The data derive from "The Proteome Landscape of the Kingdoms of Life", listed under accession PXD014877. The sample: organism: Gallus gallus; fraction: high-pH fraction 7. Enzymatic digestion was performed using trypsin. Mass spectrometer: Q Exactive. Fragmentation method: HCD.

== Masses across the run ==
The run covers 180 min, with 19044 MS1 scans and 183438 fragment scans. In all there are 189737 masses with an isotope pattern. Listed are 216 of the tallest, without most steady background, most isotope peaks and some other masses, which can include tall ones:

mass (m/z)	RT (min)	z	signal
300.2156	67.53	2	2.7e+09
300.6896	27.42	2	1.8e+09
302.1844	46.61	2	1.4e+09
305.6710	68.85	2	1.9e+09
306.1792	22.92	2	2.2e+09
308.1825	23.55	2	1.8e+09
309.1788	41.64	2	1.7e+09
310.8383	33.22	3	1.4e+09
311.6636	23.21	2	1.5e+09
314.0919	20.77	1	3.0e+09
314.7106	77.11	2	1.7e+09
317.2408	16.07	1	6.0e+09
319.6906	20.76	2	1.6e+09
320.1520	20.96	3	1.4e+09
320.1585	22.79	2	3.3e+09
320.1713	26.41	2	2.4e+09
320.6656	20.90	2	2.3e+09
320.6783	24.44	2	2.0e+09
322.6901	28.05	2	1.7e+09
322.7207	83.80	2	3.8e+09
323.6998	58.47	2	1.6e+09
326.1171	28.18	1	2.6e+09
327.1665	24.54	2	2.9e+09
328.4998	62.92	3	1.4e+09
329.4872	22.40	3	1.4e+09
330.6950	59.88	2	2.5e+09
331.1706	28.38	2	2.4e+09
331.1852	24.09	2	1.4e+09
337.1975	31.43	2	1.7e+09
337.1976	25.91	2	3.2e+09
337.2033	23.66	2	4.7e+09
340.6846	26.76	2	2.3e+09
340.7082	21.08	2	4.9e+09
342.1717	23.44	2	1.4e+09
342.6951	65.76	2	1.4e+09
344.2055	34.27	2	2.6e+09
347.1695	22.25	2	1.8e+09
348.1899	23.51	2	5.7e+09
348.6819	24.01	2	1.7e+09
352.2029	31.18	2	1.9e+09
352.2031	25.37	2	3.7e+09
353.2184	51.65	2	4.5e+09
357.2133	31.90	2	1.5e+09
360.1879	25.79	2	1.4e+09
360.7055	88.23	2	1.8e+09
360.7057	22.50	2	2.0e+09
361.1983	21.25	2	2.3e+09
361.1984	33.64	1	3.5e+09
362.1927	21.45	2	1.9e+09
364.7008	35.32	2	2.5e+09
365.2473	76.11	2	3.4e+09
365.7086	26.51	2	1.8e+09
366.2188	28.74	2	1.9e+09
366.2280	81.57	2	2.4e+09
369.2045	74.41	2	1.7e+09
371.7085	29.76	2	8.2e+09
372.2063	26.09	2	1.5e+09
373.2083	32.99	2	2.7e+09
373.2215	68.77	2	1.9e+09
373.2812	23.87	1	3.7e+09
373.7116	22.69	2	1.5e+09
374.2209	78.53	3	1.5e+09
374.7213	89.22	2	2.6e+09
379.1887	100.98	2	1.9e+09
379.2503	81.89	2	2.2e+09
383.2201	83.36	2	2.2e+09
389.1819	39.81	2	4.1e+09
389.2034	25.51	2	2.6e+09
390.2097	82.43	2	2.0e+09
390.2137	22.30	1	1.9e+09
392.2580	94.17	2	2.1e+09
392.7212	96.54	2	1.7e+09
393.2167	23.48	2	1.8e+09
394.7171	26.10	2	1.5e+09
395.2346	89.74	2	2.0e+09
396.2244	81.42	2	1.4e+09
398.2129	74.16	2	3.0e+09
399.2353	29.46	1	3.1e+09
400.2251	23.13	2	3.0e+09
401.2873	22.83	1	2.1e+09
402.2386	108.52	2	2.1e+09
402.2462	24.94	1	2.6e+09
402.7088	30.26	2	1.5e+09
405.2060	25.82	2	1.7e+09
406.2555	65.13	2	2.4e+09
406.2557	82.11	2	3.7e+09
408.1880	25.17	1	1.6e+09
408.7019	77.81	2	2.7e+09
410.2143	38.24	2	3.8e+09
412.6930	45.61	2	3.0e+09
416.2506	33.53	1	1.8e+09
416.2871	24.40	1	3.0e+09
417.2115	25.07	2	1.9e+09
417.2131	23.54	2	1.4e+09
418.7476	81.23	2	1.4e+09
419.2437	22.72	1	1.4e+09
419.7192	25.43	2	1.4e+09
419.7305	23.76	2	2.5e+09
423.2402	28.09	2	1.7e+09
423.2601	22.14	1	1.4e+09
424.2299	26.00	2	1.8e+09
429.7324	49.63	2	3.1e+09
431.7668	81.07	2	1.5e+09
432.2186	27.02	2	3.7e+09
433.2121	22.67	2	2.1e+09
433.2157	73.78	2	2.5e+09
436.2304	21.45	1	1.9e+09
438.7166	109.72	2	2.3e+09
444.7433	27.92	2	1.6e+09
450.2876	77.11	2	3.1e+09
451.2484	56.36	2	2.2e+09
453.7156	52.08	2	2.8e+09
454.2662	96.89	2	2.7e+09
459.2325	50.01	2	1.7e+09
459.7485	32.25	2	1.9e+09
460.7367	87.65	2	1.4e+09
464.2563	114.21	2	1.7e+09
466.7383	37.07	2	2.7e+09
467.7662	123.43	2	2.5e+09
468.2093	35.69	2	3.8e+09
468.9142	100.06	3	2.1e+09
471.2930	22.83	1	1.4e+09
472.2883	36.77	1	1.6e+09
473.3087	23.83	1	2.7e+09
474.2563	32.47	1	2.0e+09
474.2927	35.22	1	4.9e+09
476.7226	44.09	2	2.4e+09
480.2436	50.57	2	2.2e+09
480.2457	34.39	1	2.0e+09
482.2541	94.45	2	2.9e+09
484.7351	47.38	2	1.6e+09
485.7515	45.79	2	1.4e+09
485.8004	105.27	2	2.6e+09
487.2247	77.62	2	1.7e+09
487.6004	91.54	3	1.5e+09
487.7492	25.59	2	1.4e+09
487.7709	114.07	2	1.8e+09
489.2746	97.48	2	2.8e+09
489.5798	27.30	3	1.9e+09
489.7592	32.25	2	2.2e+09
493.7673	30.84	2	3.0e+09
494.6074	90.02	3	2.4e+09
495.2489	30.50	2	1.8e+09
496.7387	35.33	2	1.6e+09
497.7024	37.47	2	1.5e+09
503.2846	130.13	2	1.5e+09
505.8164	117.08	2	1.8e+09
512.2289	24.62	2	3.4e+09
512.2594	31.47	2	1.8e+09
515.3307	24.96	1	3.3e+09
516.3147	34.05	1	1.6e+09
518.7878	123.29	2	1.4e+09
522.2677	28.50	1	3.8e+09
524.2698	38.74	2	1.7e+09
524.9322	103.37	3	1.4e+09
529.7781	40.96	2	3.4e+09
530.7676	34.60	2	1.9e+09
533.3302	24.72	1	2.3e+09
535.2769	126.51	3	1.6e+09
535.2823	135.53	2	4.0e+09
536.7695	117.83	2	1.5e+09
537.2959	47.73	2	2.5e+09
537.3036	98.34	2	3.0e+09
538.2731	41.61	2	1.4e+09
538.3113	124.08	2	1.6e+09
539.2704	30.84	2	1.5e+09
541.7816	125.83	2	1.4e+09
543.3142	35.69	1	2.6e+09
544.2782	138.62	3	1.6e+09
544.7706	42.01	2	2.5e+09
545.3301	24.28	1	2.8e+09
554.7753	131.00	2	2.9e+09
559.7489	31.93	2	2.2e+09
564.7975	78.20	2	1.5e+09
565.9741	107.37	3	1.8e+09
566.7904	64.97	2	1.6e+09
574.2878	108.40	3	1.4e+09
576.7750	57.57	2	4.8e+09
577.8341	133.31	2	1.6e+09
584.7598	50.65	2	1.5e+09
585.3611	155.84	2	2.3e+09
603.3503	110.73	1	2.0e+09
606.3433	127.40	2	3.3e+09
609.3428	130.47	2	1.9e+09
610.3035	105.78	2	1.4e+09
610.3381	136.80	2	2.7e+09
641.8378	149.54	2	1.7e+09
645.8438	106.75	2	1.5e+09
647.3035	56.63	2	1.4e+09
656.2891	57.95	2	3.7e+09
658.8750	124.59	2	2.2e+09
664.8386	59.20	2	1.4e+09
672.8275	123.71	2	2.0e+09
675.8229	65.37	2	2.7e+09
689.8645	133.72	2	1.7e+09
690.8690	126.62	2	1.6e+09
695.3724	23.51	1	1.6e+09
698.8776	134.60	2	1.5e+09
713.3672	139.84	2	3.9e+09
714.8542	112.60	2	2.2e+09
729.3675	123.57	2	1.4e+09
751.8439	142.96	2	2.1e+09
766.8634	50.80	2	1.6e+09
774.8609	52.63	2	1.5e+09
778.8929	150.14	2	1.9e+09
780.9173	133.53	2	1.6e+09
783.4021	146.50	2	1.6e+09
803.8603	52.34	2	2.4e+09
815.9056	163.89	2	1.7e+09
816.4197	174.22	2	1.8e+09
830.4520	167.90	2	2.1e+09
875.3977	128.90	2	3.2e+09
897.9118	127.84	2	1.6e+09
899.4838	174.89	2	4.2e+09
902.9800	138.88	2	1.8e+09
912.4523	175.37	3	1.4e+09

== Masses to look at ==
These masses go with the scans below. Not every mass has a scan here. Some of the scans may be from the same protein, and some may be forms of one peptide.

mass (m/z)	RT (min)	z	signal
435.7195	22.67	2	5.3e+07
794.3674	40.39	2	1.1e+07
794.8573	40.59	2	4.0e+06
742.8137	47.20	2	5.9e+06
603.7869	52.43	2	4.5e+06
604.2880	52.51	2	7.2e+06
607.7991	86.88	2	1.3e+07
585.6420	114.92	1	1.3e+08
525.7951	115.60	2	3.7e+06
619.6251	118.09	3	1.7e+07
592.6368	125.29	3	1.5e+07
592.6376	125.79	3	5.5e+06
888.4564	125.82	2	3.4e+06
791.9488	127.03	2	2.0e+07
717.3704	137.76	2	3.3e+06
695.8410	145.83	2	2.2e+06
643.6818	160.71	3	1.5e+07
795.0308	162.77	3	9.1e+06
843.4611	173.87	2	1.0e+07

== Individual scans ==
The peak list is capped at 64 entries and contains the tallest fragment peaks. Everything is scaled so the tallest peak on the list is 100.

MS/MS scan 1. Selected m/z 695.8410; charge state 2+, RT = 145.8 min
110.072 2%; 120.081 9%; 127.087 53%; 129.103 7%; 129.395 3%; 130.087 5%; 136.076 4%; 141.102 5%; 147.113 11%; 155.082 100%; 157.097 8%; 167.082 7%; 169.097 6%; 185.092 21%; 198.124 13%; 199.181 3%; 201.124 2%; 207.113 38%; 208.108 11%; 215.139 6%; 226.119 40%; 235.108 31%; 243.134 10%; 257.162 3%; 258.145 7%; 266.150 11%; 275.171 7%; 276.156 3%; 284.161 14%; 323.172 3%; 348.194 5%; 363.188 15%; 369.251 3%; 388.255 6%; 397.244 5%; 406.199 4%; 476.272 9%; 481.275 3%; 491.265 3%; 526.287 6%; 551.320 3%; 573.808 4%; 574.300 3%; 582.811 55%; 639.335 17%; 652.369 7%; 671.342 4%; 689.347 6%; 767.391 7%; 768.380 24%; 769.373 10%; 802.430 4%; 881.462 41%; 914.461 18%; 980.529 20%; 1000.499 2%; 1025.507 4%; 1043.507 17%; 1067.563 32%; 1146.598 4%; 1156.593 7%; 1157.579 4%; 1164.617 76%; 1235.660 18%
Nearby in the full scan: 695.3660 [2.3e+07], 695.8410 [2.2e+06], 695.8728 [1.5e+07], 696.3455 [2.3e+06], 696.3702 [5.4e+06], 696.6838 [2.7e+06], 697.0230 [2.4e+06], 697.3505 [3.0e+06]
Fragment assignments: 147.113 y(1) +K, 275.171 y(2) +Q, 388.255 y(3) +I, 551.320 y(4) +Y, 652.369 y(5) +T, 767.391 y(6) +D, 914.461 y(7) +F, 1043.507 y(8) +E, 1156.593 y(9) +I, 235.108 b(2) +SF, 348.194 b(3) +I, 129.103 y(1)-H2O, 130.087 y(1)-NH3, 257.162 y(2)-H2O, 258.145 y(2)-NH3, 1025.507 y(8)-H2O, 207.113 a(2), 120.081 imm(F), 136.076 imm(Y)
Interpretation: SFIEFDTYIQK (prob. 90%)
Protein: Vesicle-trafficking protein SEC22b (SEC22B, Q5ZJW4) (or a close relative)

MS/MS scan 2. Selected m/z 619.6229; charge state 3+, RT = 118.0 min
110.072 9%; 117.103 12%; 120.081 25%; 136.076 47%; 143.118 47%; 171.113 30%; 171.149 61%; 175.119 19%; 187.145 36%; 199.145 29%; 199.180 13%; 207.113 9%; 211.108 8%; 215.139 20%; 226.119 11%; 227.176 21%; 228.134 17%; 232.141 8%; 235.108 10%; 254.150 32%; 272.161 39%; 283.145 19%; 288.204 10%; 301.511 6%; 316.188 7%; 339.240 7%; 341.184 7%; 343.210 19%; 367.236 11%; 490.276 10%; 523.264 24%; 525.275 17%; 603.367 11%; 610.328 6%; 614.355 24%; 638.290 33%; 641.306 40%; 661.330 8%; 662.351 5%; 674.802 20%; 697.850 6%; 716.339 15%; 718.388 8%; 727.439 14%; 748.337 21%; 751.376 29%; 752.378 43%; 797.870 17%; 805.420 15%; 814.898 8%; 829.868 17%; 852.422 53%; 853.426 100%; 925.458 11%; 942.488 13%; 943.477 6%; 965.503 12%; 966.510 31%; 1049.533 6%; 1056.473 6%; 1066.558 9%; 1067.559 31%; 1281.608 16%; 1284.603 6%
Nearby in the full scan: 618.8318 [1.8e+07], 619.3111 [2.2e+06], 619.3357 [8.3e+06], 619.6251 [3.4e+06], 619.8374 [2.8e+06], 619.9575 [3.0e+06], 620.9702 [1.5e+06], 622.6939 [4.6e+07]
Fragment assignments: 175.119 y(1) +R, 343.210 y(3) +PA, 490.276 y(4) +F, 603.367 y(5) +I, 718.388 y(6) +D, 805.420 y(7) +S, 942.488 y(8) +H, 674.802 y(12) 2+, 748.337 y(13) 2+ +F, 829.868 y(14) 2+ +Y, 199.145 b(2) +VV, 925.458 y(8)-NH3, 1284.603 y(12)-CH4SO, 716.339 y(13)-CH4SO 2+, 797.870 y(14)-CH4SO 2+, 171.149 a(2), 110.072 imm(H), 120.081 imm(F), 136.076 imm(Y)
Interpretation: VVYFGDSM[Oxidation]HSDIFPAR (prob. 90%)
Protein: 5'-nucleotidase domain-containing protein 1 (NT5DC1, Q5TFE4, Homo sapiens)

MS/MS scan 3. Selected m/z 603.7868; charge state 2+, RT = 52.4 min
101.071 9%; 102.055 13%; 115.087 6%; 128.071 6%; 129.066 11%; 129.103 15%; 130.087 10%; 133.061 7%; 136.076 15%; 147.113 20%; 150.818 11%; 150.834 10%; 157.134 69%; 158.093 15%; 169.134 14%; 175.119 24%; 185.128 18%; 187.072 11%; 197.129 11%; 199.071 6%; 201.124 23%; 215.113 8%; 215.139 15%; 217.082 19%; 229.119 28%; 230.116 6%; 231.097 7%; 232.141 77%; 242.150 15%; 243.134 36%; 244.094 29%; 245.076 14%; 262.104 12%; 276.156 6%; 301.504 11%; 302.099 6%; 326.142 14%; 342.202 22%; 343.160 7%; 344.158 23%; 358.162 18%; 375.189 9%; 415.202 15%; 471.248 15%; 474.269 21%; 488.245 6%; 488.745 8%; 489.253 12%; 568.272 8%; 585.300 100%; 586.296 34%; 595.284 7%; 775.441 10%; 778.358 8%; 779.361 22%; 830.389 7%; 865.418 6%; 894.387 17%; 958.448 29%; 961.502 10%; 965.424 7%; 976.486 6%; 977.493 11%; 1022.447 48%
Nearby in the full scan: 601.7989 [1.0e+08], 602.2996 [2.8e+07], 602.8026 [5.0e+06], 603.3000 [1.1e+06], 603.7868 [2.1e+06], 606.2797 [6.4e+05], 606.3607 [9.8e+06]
Fragment assignments: 147.113 y(1) +K, 276.156 y(2) +E, 779.361 y(6), 894.387 y(7) +D, 965.424 y(8) +A, 1022.447 y(9) +G, 568.272 y(10) 2+ +L, 185.128 b(2) +AL, 242.150 b(3) +G, 129.103 y(1)-H2O, 130.087 y(1)-NH3, 830.389 y(7)-CH4SO, 958.448 y(9)-CH4SO, 157.134 a(2), 244.094 int(GAD), 302.099 int(ADD), 101.071 imm(Q), 102.055 imm(E)
Interpretation: ALGADDQM[Oxidation]LEK (prob. 99%)
Protein: Phosphorylase b kinase regulatory subunit (PHKA1, A0A8V0YVG5)

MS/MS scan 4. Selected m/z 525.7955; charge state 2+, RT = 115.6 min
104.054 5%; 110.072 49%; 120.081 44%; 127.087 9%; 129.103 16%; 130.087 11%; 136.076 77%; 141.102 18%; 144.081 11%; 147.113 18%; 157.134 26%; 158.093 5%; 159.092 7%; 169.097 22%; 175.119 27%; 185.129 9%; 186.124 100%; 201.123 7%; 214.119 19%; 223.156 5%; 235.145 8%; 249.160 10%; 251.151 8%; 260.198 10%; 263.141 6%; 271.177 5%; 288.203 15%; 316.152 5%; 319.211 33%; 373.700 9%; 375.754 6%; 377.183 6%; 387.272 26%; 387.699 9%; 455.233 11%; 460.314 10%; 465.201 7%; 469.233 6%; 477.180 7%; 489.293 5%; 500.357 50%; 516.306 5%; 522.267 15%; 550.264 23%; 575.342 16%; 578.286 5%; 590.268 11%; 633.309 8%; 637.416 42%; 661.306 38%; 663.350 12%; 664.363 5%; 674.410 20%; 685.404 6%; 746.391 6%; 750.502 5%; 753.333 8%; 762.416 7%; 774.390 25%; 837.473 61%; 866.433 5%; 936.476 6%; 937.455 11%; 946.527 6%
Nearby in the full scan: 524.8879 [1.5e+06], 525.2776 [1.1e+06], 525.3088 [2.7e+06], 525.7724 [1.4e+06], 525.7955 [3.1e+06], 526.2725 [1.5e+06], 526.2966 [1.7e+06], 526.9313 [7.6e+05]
Fragment assignments: 147.113 y(1) +K, 260.198 y(2) +L, 460.314 y(4) +SL, 575.342 y(5) +D, 674.410 y(6) +V, 837.473 y(7) +Y, 214.119 b(2) +NV, 377.183 b(3) +Y, 129.103 y(1)-H2O, 130.087 y(1)-NH3, 186.124 a(2), 316.152 int(DSL), 465.201 int(YVDS), 136.076 imm(Y)
Interpretation: NVYVDSLLK (prob. 99%)
Protein: Syndetin (VPS50, Q5ZKV9)

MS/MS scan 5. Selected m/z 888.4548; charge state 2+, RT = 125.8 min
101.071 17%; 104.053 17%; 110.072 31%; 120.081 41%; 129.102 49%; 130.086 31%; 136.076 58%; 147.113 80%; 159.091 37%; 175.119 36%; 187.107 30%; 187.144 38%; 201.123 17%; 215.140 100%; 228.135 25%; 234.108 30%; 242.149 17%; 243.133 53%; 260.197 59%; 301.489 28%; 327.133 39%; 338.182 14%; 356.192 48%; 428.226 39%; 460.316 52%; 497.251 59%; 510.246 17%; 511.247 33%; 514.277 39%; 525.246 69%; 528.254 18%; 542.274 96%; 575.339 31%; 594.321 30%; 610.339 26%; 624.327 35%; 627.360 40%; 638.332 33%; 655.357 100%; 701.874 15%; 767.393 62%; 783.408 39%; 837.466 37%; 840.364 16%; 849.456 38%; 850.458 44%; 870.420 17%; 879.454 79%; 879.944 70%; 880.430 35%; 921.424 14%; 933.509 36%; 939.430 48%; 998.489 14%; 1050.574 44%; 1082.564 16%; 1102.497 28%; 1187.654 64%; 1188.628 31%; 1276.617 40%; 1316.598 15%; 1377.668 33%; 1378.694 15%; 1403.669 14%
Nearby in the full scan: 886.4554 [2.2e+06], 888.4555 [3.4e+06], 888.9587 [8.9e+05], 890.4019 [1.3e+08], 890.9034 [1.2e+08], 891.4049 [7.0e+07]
Against scan 4, the neutral mass is about 725.32 Da heavier. The peaks in common include that scan's y(1), y(2), y(4), y(5) and y(7). Moved by the same mass: scan 4's b(2) to 939.430 (b(8) here), b(3) to 1102.497 (b(9) here).
Fragment assignments: 147.113 y(1) +K, 260.197 y(2) +L, 460.316 y(4) +SL, 575.339 y(5) +D, 837.466 y(7) +YV, 1050.574 y(9) +NV, 1187.654 y(10) +H, 594.321 y(10) 2+, 701.874 y(12) 2+ +SQ, 767.393 y(13) 2+ +M, 243.133 b(2) +EI, 840.364 b(7), 939.430 b(8) +V, 1102.497 b(9) +Y, 1316.598 b(11) +VD, 129.102 y(1)-H2O, 130.086 y(1)-NH3, 921.424 b(8)-H2O, 215.140 a(2), 879.454 p-H2O 2+, 879.944 p-NH3 2+, 201.123 int(SL), 101.071 imm(Q), 104.053 imm(M), 110.072 imm(H), 136.076 imm(Y)
Interpretation: EIMSQHNVYVDSLLK (prob. 99%)
Protein: Syndetin (VPS50, Q5ZKV9)

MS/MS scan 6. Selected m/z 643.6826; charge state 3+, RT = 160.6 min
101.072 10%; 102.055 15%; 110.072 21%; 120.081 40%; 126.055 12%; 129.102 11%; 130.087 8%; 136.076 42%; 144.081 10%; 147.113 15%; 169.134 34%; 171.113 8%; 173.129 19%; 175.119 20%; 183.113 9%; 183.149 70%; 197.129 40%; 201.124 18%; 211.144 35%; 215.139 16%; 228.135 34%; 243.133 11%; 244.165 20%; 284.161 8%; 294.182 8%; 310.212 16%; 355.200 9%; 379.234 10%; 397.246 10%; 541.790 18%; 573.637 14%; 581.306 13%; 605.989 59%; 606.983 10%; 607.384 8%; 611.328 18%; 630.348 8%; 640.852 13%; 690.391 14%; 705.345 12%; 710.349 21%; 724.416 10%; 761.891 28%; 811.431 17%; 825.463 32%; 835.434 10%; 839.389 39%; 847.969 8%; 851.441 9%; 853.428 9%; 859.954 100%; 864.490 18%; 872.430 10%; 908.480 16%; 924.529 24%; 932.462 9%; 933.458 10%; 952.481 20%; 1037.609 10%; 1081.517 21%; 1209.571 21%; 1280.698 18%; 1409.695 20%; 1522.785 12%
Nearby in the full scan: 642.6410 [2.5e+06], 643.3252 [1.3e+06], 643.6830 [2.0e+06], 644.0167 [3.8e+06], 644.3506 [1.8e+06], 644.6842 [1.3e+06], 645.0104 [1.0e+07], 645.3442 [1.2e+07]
Fragment assignments: 147.113 y(1) +K, 581.306 y(4) +YRD, 710.349 y(5) +E, 839.389 y(6) +E, 952.481 y(7) +L, 1081.517 y(8) +E, 1209.571 y(9) +Q, 1409.695 y(11) +SL, 705.345 y(11) 2+, 1522.785 y(12) +L, 761.891 y(12) 2+, 811.431 y(13) 2+ +V, 859.954 y(14) 2+ +P, 573.637 y(14) 3+, 908.480 y(15) 2+ +P, 605.989 y(15) 3+, 211.144 b(2) +LP, 607.384 b(6), 129.102 y(1)-H2O, 130.087 y(1)-NH3, 851.441 y(14)-NH3 2+, 183.149 a(2), 169.134 int(PV-CO), 173.129 int(LS-CO), 183.113 int(LS-H2O), 197.129 int(PV), 201.124 int(LS), 215.139 int(EL-CO), 243.133 int(EL), 294.182 int(PPV), 310.212 int(PVL), 397.246 int(PVLS), 101.072 imm(Q), 102.055 imm(E), 136.076 imm(Y)
Interpretation: LPPVLSLQELEEYRDK (prob. 99%)
Protein: Syndetin (VPS50, Q5ZKV9)

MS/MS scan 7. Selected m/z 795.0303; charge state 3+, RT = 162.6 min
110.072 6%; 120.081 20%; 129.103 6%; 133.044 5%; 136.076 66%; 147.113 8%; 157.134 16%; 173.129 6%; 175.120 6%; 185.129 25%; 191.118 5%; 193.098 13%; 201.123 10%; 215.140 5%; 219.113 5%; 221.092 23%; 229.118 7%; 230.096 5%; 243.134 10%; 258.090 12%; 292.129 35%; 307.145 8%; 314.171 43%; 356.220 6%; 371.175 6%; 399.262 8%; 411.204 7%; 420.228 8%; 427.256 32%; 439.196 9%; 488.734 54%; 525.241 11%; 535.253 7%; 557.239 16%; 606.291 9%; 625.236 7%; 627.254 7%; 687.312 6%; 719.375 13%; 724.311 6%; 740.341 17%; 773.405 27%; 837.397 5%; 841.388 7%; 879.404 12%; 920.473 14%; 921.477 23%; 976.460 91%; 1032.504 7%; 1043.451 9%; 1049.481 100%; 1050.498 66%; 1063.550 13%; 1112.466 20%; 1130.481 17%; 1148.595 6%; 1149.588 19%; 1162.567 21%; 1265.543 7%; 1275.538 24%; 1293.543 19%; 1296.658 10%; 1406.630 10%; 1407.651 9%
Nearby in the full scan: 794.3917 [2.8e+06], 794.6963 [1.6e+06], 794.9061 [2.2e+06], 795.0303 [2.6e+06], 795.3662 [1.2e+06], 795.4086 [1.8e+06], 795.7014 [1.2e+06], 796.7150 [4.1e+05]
Fragment assignments: 147.113 y(1) +K, 307.145 y(2) +C[Carbamidomethyl], 420.228 y(3) +L, 535.253 y(4) +D, 606.291 y(5) +A, 719.375 y(6) +L, 879.404 y(7) +C[Carbamidomethyl], 976.460 y(8) +P, 488.734 y(8) 2+, 229.118 b(2) +DL, 627.254 b(5) +C[Carbamidomethyl]TH, 740.341 b(6) +I, 841.388 b(7) +T, 1043.451 b(9) +SD, 1130.481 b(10) +S, 1293.543 b(11) +Y, 1406.630 b(12) +I, 129.103 y(1)-H2O, 1112.466 b(10)-H2O, 1275.538 b(11)-H2O, 201.123 a(2), 1265.543 a(11), 371.175 int(IPC[Carbamidomethyl]), 557.239 int(PC[Carbamidomethyl]LAD), 110.072 imm(H), 133.044 imm(C(cam)), 136.076 imm(Y)
Interpretation: DLC[Carbamidomethyl]THITSDSYIPC[Carbamidomethyl]LADLC[Carbamidomethyl]K at M+1 (prob. 99%)
Protein: Syndetin (VPS50, Q5ZKV9)

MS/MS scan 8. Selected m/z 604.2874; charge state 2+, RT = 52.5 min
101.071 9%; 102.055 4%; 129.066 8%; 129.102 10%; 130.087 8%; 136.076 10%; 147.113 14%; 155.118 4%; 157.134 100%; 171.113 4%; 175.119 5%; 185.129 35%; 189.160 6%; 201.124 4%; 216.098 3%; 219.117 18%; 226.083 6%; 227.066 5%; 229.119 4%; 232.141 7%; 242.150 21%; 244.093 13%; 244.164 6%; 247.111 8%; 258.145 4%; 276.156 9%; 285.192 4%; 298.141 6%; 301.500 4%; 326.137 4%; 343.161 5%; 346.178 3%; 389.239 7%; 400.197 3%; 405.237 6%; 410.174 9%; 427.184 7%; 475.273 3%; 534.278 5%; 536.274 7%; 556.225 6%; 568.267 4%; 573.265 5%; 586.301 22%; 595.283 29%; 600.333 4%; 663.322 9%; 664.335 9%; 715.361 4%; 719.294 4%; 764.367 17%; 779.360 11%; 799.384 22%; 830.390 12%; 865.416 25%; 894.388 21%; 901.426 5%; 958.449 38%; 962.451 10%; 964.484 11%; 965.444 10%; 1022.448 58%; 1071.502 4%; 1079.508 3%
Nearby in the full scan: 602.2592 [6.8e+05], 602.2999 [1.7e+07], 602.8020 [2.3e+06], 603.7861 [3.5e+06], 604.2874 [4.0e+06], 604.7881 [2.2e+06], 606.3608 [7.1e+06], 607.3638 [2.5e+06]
Fragment assignments: 147.113 y(1) +K, 276.156 y(2) +E, 389.239 y(3) +L, 536.274 y(4) +M[Oxidation], 664.335 y(5) +Q, 779.360 y(6) +D, 894.388 y(7) +D, 1022.448 y(9) +GA, 568.267 y(10) 2+ +L, 185.129 b(2) +AL, 242.150 b(3) +G, 129.102 y(1)-H2O, 130.087 y(1)-NH3, 258.145 y(2)-H2O, 600.333 y(5)-CH4SO, 715.361 y(6)-CH4SO, 830.390 y(7)-CH4SO, 901.426 y(8)-CH4SO, 958.449 y(9)-CH4SO, 157.134 a(2), 129.066 int(GA), 171.113 int(LG), 216.098 int(DQ-CO), 244.093 int(DQ), 101.071 imm(Q), 102.055 imm(E)
Interpretation: ALGADDQM[Oxidation]LEK at M+1 (prob. 99%)
Protein: Phosphorylase b kinase regulatory subunit (PHKA1, A0A8V0YVG5)

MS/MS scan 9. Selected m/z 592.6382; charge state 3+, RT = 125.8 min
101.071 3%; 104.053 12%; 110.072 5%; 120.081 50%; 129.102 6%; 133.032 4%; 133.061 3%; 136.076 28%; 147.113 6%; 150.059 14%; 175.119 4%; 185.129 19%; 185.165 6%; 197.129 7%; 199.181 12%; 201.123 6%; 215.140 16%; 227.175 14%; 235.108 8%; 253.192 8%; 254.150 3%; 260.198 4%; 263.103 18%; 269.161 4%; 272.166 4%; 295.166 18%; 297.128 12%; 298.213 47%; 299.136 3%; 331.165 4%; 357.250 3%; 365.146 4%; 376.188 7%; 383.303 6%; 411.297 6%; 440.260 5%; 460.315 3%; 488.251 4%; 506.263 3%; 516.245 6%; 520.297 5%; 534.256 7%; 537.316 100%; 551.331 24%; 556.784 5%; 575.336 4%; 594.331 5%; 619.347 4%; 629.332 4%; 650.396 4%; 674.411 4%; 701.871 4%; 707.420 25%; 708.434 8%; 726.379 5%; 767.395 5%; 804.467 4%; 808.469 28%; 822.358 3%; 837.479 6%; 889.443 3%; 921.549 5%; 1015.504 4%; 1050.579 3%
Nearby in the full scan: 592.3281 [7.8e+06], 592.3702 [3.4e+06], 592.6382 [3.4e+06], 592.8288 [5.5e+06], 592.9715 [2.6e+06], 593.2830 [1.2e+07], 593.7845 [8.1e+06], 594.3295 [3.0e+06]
Same neutral mass as scan 5, in a different charge state and at about the same time. Recurring here: scan 5's y(2), y(4), y(5), y(7), y(9), y(10) 2+, y(12) 2+ and y(13) 2+.
Fragment assignments: 147.113 y(1) +K, 260.198 y(2) +L, 460.315 y(4) +SL, 575.336 y(5) +D, 674.411 y(6) +V, 837.479 y(7) +Y, 1050.579 y(9) +NV, 594.331 y(10) 2+ +H, 701.871 y(12) 2+ +SQ, 767.395 y(13) 2+ +M, 129.102 y(1)-H2O, 822.358 b(7)-H2O, 215.140 a(2), 101.071 imm(Q), 104.053 imm(M), 110.072 imm(H), 136.076 imm(Y)
Interpretation: EIMSQHNVYVDSLLK (prob. 99%)
Protein: Syndetin (VPS50, Q5ZKV9)
Another precursor seems to contribute: FDLTGLPPAPR, 2+, precursor 592.33. Ions: 175.119 y(1), 263.103 b(2), 376.188 b(3), 440.260 y(4), 534.256 b(5), 537.316 y(5), 650.396 y(6), 707.420 y(7), 808.469 y(8), 921.549 y(9)

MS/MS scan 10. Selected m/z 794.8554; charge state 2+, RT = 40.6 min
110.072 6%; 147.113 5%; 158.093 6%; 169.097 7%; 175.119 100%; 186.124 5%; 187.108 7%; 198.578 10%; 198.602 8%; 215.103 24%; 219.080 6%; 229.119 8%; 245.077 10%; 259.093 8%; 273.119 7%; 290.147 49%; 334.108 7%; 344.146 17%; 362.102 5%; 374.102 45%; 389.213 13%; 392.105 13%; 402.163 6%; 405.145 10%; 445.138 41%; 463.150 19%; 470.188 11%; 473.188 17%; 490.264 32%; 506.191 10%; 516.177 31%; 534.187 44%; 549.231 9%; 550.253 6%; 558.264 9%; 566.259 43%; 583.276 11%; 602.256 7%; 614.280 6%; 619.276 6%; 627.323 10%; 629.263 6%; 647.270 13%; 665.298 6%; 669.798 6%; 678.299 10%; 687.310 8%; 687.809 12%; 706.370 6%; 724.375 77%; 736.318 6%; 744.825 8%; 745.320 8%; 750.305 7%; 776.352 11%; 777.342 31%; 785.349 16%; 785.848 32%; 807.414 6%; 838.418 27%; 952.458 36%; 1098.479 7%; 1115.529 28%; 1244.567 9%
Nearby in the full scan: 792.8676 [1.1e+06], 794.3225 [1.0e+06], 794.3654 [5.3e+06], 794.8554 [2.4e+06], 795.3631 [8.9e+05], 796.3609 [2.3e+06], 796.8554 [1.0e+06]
Fragment assignments: 175.119 y(1) +R, 290.147 y(2) +D, 389.213 y(3) +V, 490.264 y(4) +T, 627.323 y(5) +H, 724.375 y(6) +P, 838.418 y(7) +N, 952.458 y(8) +N, 1115.529 y(9) +Y, 558.264 y(9) 2+, 1244.567 y(10) +E, 687.310 y(11) 2+ +E, 744.825 y(12) 2+ +D, 215.103 b(2) +VD, 344.146 b(3) +E, 473.188 b(4) +E, 158.093 y(1)-NH3, 273.119 y(2)-NH3, 706.370 y(6)-H2O, 614.280 y(10)-NH3 2+, 678.299 y(11)-H2O 2+, 187.108 a(2), 785.349 p-H2O 2+, 785.848 p-NH3 2+, 245.077 int(DE), 259.093 int(EE), 110.072 imm(H), 687.809 y(11) 2+ isotope, 745.320 y(12) 2+ isotope
Interpretation: VDEEYNNPHTVDR at M+1 (prob. 99%)
Protein: Phosphorylase b kinase regulatory subunit (PHKA1, A0A8V0YVG5)

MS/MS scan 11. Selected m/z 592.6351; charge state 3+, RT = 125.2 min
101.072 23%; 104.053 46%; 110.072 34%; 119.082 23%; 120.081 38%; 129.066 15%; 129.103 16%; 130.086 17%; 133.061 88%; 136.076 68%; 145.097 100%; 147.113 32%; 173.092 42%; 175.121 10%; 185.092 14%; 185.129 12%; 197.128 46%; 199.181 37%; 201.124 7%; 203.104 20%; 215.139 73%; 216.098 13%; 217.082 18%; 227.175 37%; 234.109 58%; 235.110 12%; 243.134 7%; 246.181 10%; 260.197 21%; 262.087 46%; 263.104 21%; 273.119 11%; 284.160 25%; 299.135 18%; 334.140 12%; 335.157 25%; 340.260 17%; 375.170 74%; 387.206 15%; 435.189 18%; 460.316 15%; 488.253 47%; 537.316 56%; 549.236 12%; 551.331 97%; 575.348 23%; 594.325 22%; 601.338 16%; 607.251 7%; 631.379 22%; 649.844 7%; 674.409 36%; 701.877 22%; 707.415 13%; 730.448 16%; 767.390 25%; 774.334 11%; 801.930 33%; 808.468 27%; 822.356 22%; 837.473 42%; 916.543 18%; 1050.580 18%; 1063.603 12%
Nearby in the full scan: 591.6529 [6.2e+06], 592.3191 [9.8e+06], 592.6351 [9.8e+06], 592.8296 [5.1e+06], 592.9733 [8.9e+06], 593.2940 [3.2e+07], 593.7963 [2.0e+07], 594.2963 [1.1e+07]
Same precursor as scan 9. Recurring here: scan 9's y(2), y(4), y(6), y(7), y(9), y(10) 2+, y(12) 2+ and y(13) 2+.
Fragment assignments: 147.113 y(1) +K, 260.197 y(2) +L, 460.316 y(4) +SL, 674.409 y(6) +VD, 837.473 y(7) +Y, 1050.580 y(9) +NV, 594.325 y(10) 2+ +H, 701.877 y(12) 2+ +SQ, 767.390 y(13) 2+ +M, 243.134 b(2) +EI, 129.103 y(1)-H2O, 130.086 y(1)-NH3, 649.844 y(11)-NH3 2+, 822.356 b(7)-H2O, 215.139 a(2), 101.072 imm(Q), 104.053 imm(M), 110.072 imm(H), 136.076 imm(Y)
Interpretation: EIMSQHNVYVDSLLK (prob. 90%)
Protein: Syndetin (VPS50, Q5ZKV9)

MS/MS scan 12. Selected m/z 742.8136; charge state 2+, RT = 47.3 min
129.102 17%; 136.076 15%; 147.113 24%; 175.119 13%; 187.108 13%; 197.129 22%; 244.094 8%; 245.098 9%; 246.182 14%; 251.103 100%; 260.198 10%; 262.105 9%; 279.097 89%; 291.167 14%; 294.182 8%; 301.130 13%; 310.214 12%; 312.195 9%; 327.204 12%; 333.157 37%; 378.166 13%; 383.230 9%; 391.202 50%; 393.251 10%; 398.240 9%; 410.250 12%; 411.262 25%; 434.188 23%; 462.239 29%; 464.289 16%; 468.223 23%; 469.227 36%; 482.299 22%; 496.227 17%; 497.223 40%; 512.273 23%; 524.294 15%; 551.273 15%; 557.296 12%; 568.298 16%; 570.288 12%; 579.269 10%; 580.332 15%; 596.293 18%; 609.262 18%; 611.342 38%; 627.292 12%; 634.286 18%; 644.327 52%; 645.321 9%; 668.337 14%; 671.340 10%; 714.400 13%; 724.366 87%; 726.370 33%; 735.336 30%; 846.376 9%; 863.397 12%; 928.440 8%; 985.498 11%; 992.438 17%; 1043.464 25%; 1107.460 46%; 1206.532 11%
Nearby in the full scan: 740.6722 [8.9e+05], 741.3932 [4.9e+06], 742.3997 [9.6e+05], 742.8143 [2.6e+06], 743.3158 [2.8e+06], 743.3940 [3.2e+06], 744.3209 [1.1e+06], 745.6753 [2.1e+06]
Fragment assignments: 147.113 y(1) +K, 391.202 y(3) +PM[Oxidation], 462.239 y(4) +A, 634.286 y(6) +GD, 735.336 y(7) +T, 863.397 y(8) +Q, 992.438 y(9) +E, 1107.460 y(10) +D, 1206.532 y(11) +V, 279.097 b(2) +DY, 378.166 b(3) +V, 129.102 y(1)-H2O, 327.204 y(3)-CH4SO, 398.240 y(4)-CH4SO, 570.288 y(6)-CH4SO, 671.340 y(7)-CH4SO, 846.376 y(8)-NH3, 928.440 y(9)-CH4SO, 1043.464 y(10)-CH4SO, 251.103 a(2), 244.094 int(GDA), 136.076 imm(Y)
Interpretation: DYVDEQTGDAPM[Oxidation]K (prob. 99%)
Protein: Syndetin (VPS50, Q5ZKV9)

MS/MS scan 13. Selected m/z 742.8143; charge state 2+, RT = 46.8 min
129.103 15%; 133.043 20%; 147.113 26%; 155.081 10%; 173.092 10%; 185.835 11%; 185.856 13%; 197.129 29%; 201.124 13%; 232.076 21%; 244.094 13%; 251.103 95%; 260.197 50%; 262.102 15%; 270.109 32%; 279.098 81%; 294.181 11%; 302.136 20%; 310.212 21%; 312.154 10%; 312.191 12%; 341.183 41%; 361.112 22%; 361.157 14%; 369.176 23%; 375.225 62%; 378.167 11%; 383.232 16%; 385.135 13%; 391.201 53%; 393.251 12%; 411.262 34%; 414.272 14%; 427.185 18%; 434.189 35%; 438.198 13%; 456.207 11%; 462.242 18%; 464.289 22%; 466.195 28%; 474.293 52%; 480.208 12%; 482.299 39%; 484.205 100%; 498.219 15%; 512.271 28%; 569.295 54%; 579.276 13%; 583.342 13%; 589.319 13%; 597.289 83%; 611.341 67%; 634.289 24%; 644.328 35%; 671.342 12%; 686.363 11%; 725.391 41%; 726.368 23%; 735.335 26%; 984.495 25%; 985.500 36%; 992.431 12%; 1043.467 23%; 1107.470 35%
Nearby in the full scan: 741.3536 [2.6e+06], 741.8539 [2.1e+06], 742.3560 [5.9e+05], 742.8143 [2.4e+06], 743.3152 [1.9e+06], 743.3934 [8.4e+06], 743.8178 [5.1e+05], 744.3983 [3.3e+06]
Same precursor as scan 12. The peaks in common include scan 12's b(3), y(1), y(3), y(4), y(6), y(7), y(9) and y(10).
Fragment assignments: 147.113 y(1) +K, 391.201 y(3) +PM[Oxidation], 462.242 y(4) +A, 634.289 y(6) +GD, 735.335 y(7) +T, 992.431 y(9) +EQ, 1107.470 y(10) +D, 279.098 b(2) +DY, 378.167 b(3) +V, 129.103 y(1)-H2O, 671.342 y(7)-CH4SO, 1043.467 y(10)-CH4SO, 251.103 a(2), 244.094 int(GDA)
Interpretation: DYVDEQTGDAPM[Oxidation]K (prob. 99%)
Protein: Syndetin (VPS50, Q5ZKV9)

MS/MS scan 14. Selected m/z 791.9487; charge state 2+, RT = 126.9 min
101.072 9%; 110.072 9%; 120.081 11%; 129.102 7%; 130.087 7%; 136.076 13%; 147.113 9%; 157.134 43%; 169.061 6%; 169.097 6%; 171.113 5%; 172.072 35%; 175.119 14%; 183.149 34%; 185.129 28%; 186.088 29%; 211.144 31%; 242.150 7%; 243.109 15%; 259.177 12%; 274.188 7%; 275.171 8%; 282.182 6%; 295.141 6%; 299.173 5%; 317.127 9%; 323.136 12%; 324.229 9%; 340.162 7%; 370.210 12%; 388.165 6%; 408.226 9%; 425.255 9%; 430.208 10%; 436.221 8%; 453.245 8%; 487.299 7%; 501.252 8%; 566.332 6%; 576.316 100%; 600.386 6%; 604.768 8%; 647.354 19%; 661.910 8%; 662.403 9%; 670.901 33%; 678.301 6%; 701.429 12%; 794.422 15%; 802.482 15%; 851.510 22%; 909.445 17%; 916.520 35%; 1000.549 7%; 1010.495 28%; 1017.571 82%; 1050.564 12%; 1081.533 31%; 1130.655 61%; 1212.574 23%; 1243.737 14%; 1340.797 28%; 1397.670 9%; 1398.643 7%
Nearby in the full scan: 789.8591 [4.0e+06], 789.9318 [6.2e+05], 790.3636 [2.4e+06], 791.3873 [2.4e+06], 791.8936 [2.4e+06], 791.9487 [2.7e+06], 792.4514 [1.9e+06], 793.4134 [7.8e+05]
Fragment assignments: 175.119 y(1) +R, 274.188 y(2) +V, 487.299 y(4) +NV, 600.386 y(5) +L, 701.429 y(6) +T, 802.482 y(7) +T, 916.520 y(8) +N, 1017.571 y(9) +T, 1130.655 y(10) +L, 1243.737 y(11) +I, 1340.797 y(12) +P, 670.901 y(12) 2+, 172.072 b(2) +GN, 243.109 b(3) +A, 340.162 b(4) +P, 453.245 b(5) +I, 566.332 b(6) +L, 1000.549 y(9)-NH3, 323.136 b(4)-NH3, 436.221 b(5)-NH3, 282.182 int(API), 324.229 int(PIL)
Interpretation: GNAPILTNTTLNVVR (prob. 99%)
Protein: Syndetin (VPS50, Q5ZKV9)

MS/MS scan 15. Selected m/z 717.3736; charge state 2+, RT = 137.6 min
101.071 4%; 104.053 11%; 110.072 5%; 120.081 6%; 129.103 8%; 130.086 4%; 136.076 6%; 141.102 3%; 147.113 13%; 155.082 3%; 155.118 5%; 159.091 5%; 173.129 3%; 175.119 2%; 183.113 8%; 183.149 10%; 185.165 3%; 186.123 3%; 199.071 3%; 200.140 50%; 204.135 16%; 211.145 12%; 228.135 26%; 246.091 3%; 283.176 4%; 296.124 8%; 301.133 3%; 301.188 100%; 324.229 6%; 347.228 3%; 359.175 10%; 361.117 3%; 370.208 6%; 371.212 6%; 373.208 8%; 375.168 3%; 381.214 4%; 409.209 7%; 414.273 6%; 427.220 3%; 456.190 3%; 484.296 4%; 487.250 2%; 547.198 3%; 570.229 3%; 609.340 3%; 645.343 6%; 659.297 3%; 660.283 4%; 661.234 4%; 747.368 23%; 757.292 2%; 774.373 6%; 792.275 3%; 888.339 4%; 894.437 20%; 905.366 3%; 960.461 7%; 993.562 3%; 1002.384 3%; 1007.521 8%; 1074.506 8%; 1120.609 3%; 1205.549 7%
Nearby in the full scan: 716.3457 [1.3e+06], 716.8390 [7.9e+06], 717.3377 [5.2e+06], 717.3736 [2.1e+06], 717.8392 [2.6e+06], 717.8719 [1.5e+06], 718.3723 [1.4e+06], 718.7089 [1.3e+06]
Fragment assignments: 147.113 y(1) +K, 373.208 y(3) +PE, 487.250 y(4) +N, 747.368 y(6) +PY, 894.437 y(7) +F, 1007.521 y(8) +L, 1120.609 y(9) +L, 427.220 b(4), 129.103 y(1)-H2O, 130.086 y(1)-NH3, 199.071 b(2)-H2O, 296.124 b(3)-H2O, 409.209 b(4)-H2O, 324.229 int(PLL), 375.168 int(PYN), 120.081 imm(F), 136.076 imm(Y)
Interpretation: ESPLLFPYNPEK (prob. 90%)
Protein: Anaphase-promoting complex subunit 4 (ANAPC4, A0A8V0Y778)
Another precursor seems to contribute: NLMNWEC[Carbamidomethyl]AIPGK, 2+, precursor 716.84. Ions: 204.135 y(2), 228.135 b(2), 301.188 y(3), 359.175 b(3), 414.273 y(4), 645.343 y(6), 659.297 b(5), 960.461 y(8), 1074.506 y(9), 1205.549 y(10)

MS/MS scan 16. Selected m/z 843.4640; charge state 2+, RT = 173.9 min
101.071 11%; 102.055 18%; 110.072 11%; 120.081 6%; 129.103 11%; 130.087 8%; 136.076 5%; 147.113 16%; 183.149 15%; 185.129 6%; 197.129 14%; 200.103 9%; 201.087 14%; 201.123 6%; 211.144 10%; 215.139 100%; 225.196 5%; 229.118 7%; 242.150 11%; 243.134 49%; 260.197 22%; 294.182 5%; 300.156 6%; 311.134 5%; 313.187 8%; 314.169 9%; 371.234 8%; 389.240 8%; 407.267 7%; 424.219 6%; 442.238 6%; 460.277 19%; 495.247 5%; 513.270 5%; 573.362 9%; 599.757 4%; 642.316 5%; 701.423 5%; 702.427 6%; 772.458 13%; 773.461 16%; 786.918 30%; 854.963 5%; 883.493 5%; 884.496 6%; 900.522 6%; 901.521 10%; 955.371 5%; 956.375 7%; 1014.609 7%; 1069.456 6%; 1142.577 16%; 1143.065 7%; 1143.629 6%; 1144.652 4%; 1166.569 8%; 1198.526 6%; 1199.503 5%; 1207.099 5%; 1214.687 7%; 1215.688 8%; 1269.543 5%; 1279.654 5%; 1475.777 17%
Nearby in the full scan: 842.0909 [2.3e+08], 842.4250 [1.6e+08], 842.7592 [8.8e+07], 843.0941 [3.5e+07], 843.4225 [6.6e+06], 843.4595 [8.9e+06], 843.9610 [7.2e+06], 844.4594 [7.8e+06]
Compared with scan 6, the neutral mass is about 243.11 Da lighter. Shared peaks include that scan's b(2). Shifted by that mass, divided by the ion's charge: that scan's y(11) to 1166.569 (y(9) here), y(12) to 1279.654 (y(10) here), y(15) 2+ to 786.918 (y(13) 2+ here).
Fragment assignments: 1166.569 y(9), 1279.654 y(10) +L, 1475.777 y(12) +PV, 786.918 y(13) 2+ +P, 211.144 b(2) +LP, 407.267 b(4) +PV, 183.149 a(2), 101.071 imm(Q), 102.055 imm(E), 136.076 imm(Y)
Interpretation: LPPVLSLQELEEYR (prob. 90%)
Protein: Syndetin (VPS50, Q5ZKV9)

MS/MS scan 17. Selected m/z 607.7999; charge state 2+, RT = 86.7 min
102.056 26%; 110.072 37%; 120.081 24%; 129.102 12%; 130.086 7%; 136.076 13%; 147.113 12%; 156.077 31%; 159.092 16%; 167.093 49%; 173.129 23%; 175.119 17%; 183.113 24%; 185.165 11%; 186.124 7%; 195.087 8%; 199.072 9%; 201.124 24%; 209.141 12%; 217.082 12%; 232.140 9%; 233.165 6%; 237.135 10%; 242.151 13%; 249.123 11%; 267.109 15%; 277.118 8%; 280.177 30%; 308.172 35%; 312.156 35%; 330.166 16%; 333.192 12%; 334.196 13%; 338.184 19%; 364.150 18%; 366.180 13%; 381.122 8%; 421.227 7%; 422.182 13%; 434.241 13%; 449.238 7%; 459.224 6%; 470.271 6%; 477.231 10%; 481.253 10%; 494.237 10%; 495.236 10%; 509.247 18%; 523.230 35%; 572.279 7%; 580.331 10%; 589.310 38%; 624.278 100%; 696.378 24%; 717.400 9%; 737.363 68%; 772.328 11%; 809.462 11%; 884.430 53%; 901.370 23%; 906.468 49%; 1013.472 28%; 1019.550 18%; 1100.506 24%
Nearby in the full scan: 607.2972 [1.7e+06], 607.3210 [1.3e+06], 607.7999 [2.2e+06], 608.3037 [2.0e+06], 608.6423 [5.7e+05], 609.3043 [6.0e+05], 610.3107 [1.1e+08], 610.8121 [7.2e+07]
Fragment assignments: 175.119 y(1) +R, 422.182 y(3) +SC[Carbamidomethyl], 523.230 y(4) +T, 624.278 y(5) +T, 737.363 y(6) +L, 884.430 y(7) +F, 1013.472 y(8) +E, 1100.506 y(9) +S, 201.124 b(2) +LS, 330.166 b(3) +E, 477.231 b(4) +F, 183.113 b(2)-H2O, 312.156 b(3)-H2O, 459.224 b(4)-H2O, 173.129 a(2), 449.238 a(4), 364.150 int(SEF), 102.056 imm(E), 120.081 imm(F)
Interpretation: LSEFLTTSC[Carbamidomethyl]R at M+1 (prob. 99%)
Protein: Phosphorylase b kinase regulatory subunit (PHKA1, A0A8V0YVG5)

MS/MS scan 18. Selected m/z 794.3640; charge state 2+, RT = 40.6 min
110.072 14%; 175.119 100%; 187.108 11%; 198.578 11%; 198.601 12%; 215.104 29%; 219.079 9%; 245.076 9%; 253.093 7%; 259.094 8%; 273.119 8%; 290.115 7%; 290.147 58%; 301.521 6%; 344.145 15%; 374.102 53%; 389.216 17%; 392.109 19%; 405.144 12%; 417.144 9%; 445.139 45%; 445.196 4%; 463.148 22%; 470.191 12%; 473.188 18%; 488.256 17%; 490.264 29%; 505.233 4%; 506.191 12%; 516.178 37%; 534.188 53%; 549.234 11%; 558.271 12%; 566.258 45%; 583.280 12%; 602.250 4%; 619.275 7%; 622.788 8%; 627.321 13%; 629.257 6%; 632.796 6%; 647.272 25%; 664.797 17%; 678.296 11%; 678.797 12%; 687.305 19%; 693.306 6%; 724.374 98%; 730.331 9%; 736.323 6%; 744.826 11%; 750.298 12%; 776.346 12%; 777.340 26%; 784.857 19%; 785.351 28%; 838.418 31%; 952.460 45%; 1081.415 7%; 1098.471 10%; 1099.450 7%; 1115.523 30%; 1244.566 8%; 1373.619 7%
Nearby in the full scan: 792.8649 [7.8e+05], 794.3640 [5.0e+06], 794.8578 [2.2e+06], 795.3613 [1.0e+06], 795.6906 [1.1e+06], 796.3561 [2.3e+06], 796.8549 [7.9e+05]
Fragment assignments: 175.119 y(1) +R, 290.147 y(2) +D, 389.216 y(3) +V, 490.264 y(4) +T, 627.321 y(5) +H, 724.374 y(6) +P, 838.418 y(7) +N, 952.460 y(8) +N, 1115.523 y(9) +Y, 558.271 y(9) 2+, 1244.566 y(10) +E, 622.788 y(10) 2+, 1373.619 y(11) +E, 687.305 y(11) 2+, 744.826 y(12) 2+ +D, 215.104 b(2) +VD, 344.145 b(3) +E, 473.188 b(4) +E, 750.298 b(6) +YN, 273.119 y(2)-NH3, 678.296 y(11)-H2O 2+, 678.797 y(11)-NH3 2+, 1081.415 b(9)-NH3, 187.108 a(2), 445.196 a(4), 785.351 p-H2O 2+, 245.076 int(DE), 259.094 int(EE), 110.072 imm(H)
Interpretation: VDEEYNNPHTVDR (prob. 90%)
Protein: Phosphorylase b kinase regulatory subunit (PHKA1, A0A8V0YVG5)

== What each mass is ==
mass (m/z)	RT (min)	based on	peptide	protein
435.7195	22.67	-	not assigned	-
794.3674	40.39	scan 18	VDEEYNNPHTVDR	PHKA1
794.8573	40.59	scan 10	VDEEYNNPHTVDR at M+1	PHKA1
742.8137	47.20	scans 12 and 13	DYVDEQTGDAPM[Oxidation]K	VPS50
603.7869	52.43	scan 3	ALGADDQM[Oxidation]LEK	PHKA1
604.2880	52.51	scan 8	ALGADDQM[Oxidation]LEK at M+1	PHKA1
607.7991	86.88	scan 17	LSEFLTTSC[Carbamidomethyl]R at M+1	PHKA1
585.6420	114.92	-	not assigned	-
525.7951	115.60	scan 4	NVYVDSLLK	VPS50
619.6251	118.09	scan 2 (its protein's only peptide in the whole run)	VVYFGDSM[Oxidation]HSDIFPAR	NT5DC1 (rests on one peptide)
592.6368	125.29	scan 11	EIMSQHNVYVDSLLK	VPS50
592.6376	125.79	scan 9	EIMSQHNVYVDSLLK	VPS50
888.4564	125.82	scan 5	EIMSQHNVYVDSLLK	VPS50
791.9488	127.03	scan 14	GNAPILTNTTLNVVR	VPS50
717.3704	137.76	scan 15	ESPLLFPYNPEK	ANAPC4
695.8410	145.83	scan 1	SFIEFDTYIQK	SEC22B (or a close relative)
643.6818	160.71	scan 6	LPPVLSLQELEEYRDK	VPS50
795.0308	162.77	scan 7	DLC[Carbamidomethyl]THITSDSYIPC[Carbamidomethyl]LADLC[Carbamidomethyl]K at M+1	VPS50
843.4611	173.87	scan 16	LPPVLSLQELEEYR	VPS50

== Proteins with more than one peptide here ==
- Scans 3, 8, 10, 17 and 18: 3 peptides of Phosphorylase b kinase regulatory subunit (PHKA1, A0A8V0YVG5). These scans cover residues 380-392, 604-613 and 1182-1192 of its 1237 residues.
- Scans 4, 5, 6, 7, 9, 11, 12, 13, 14 and 16: 7 peptides of Syndetin (VPS50, Q5ZKV9). These scans cover residues 77-92, 293-312, 555-567, 587-601 and 792-806 of its 949 residues.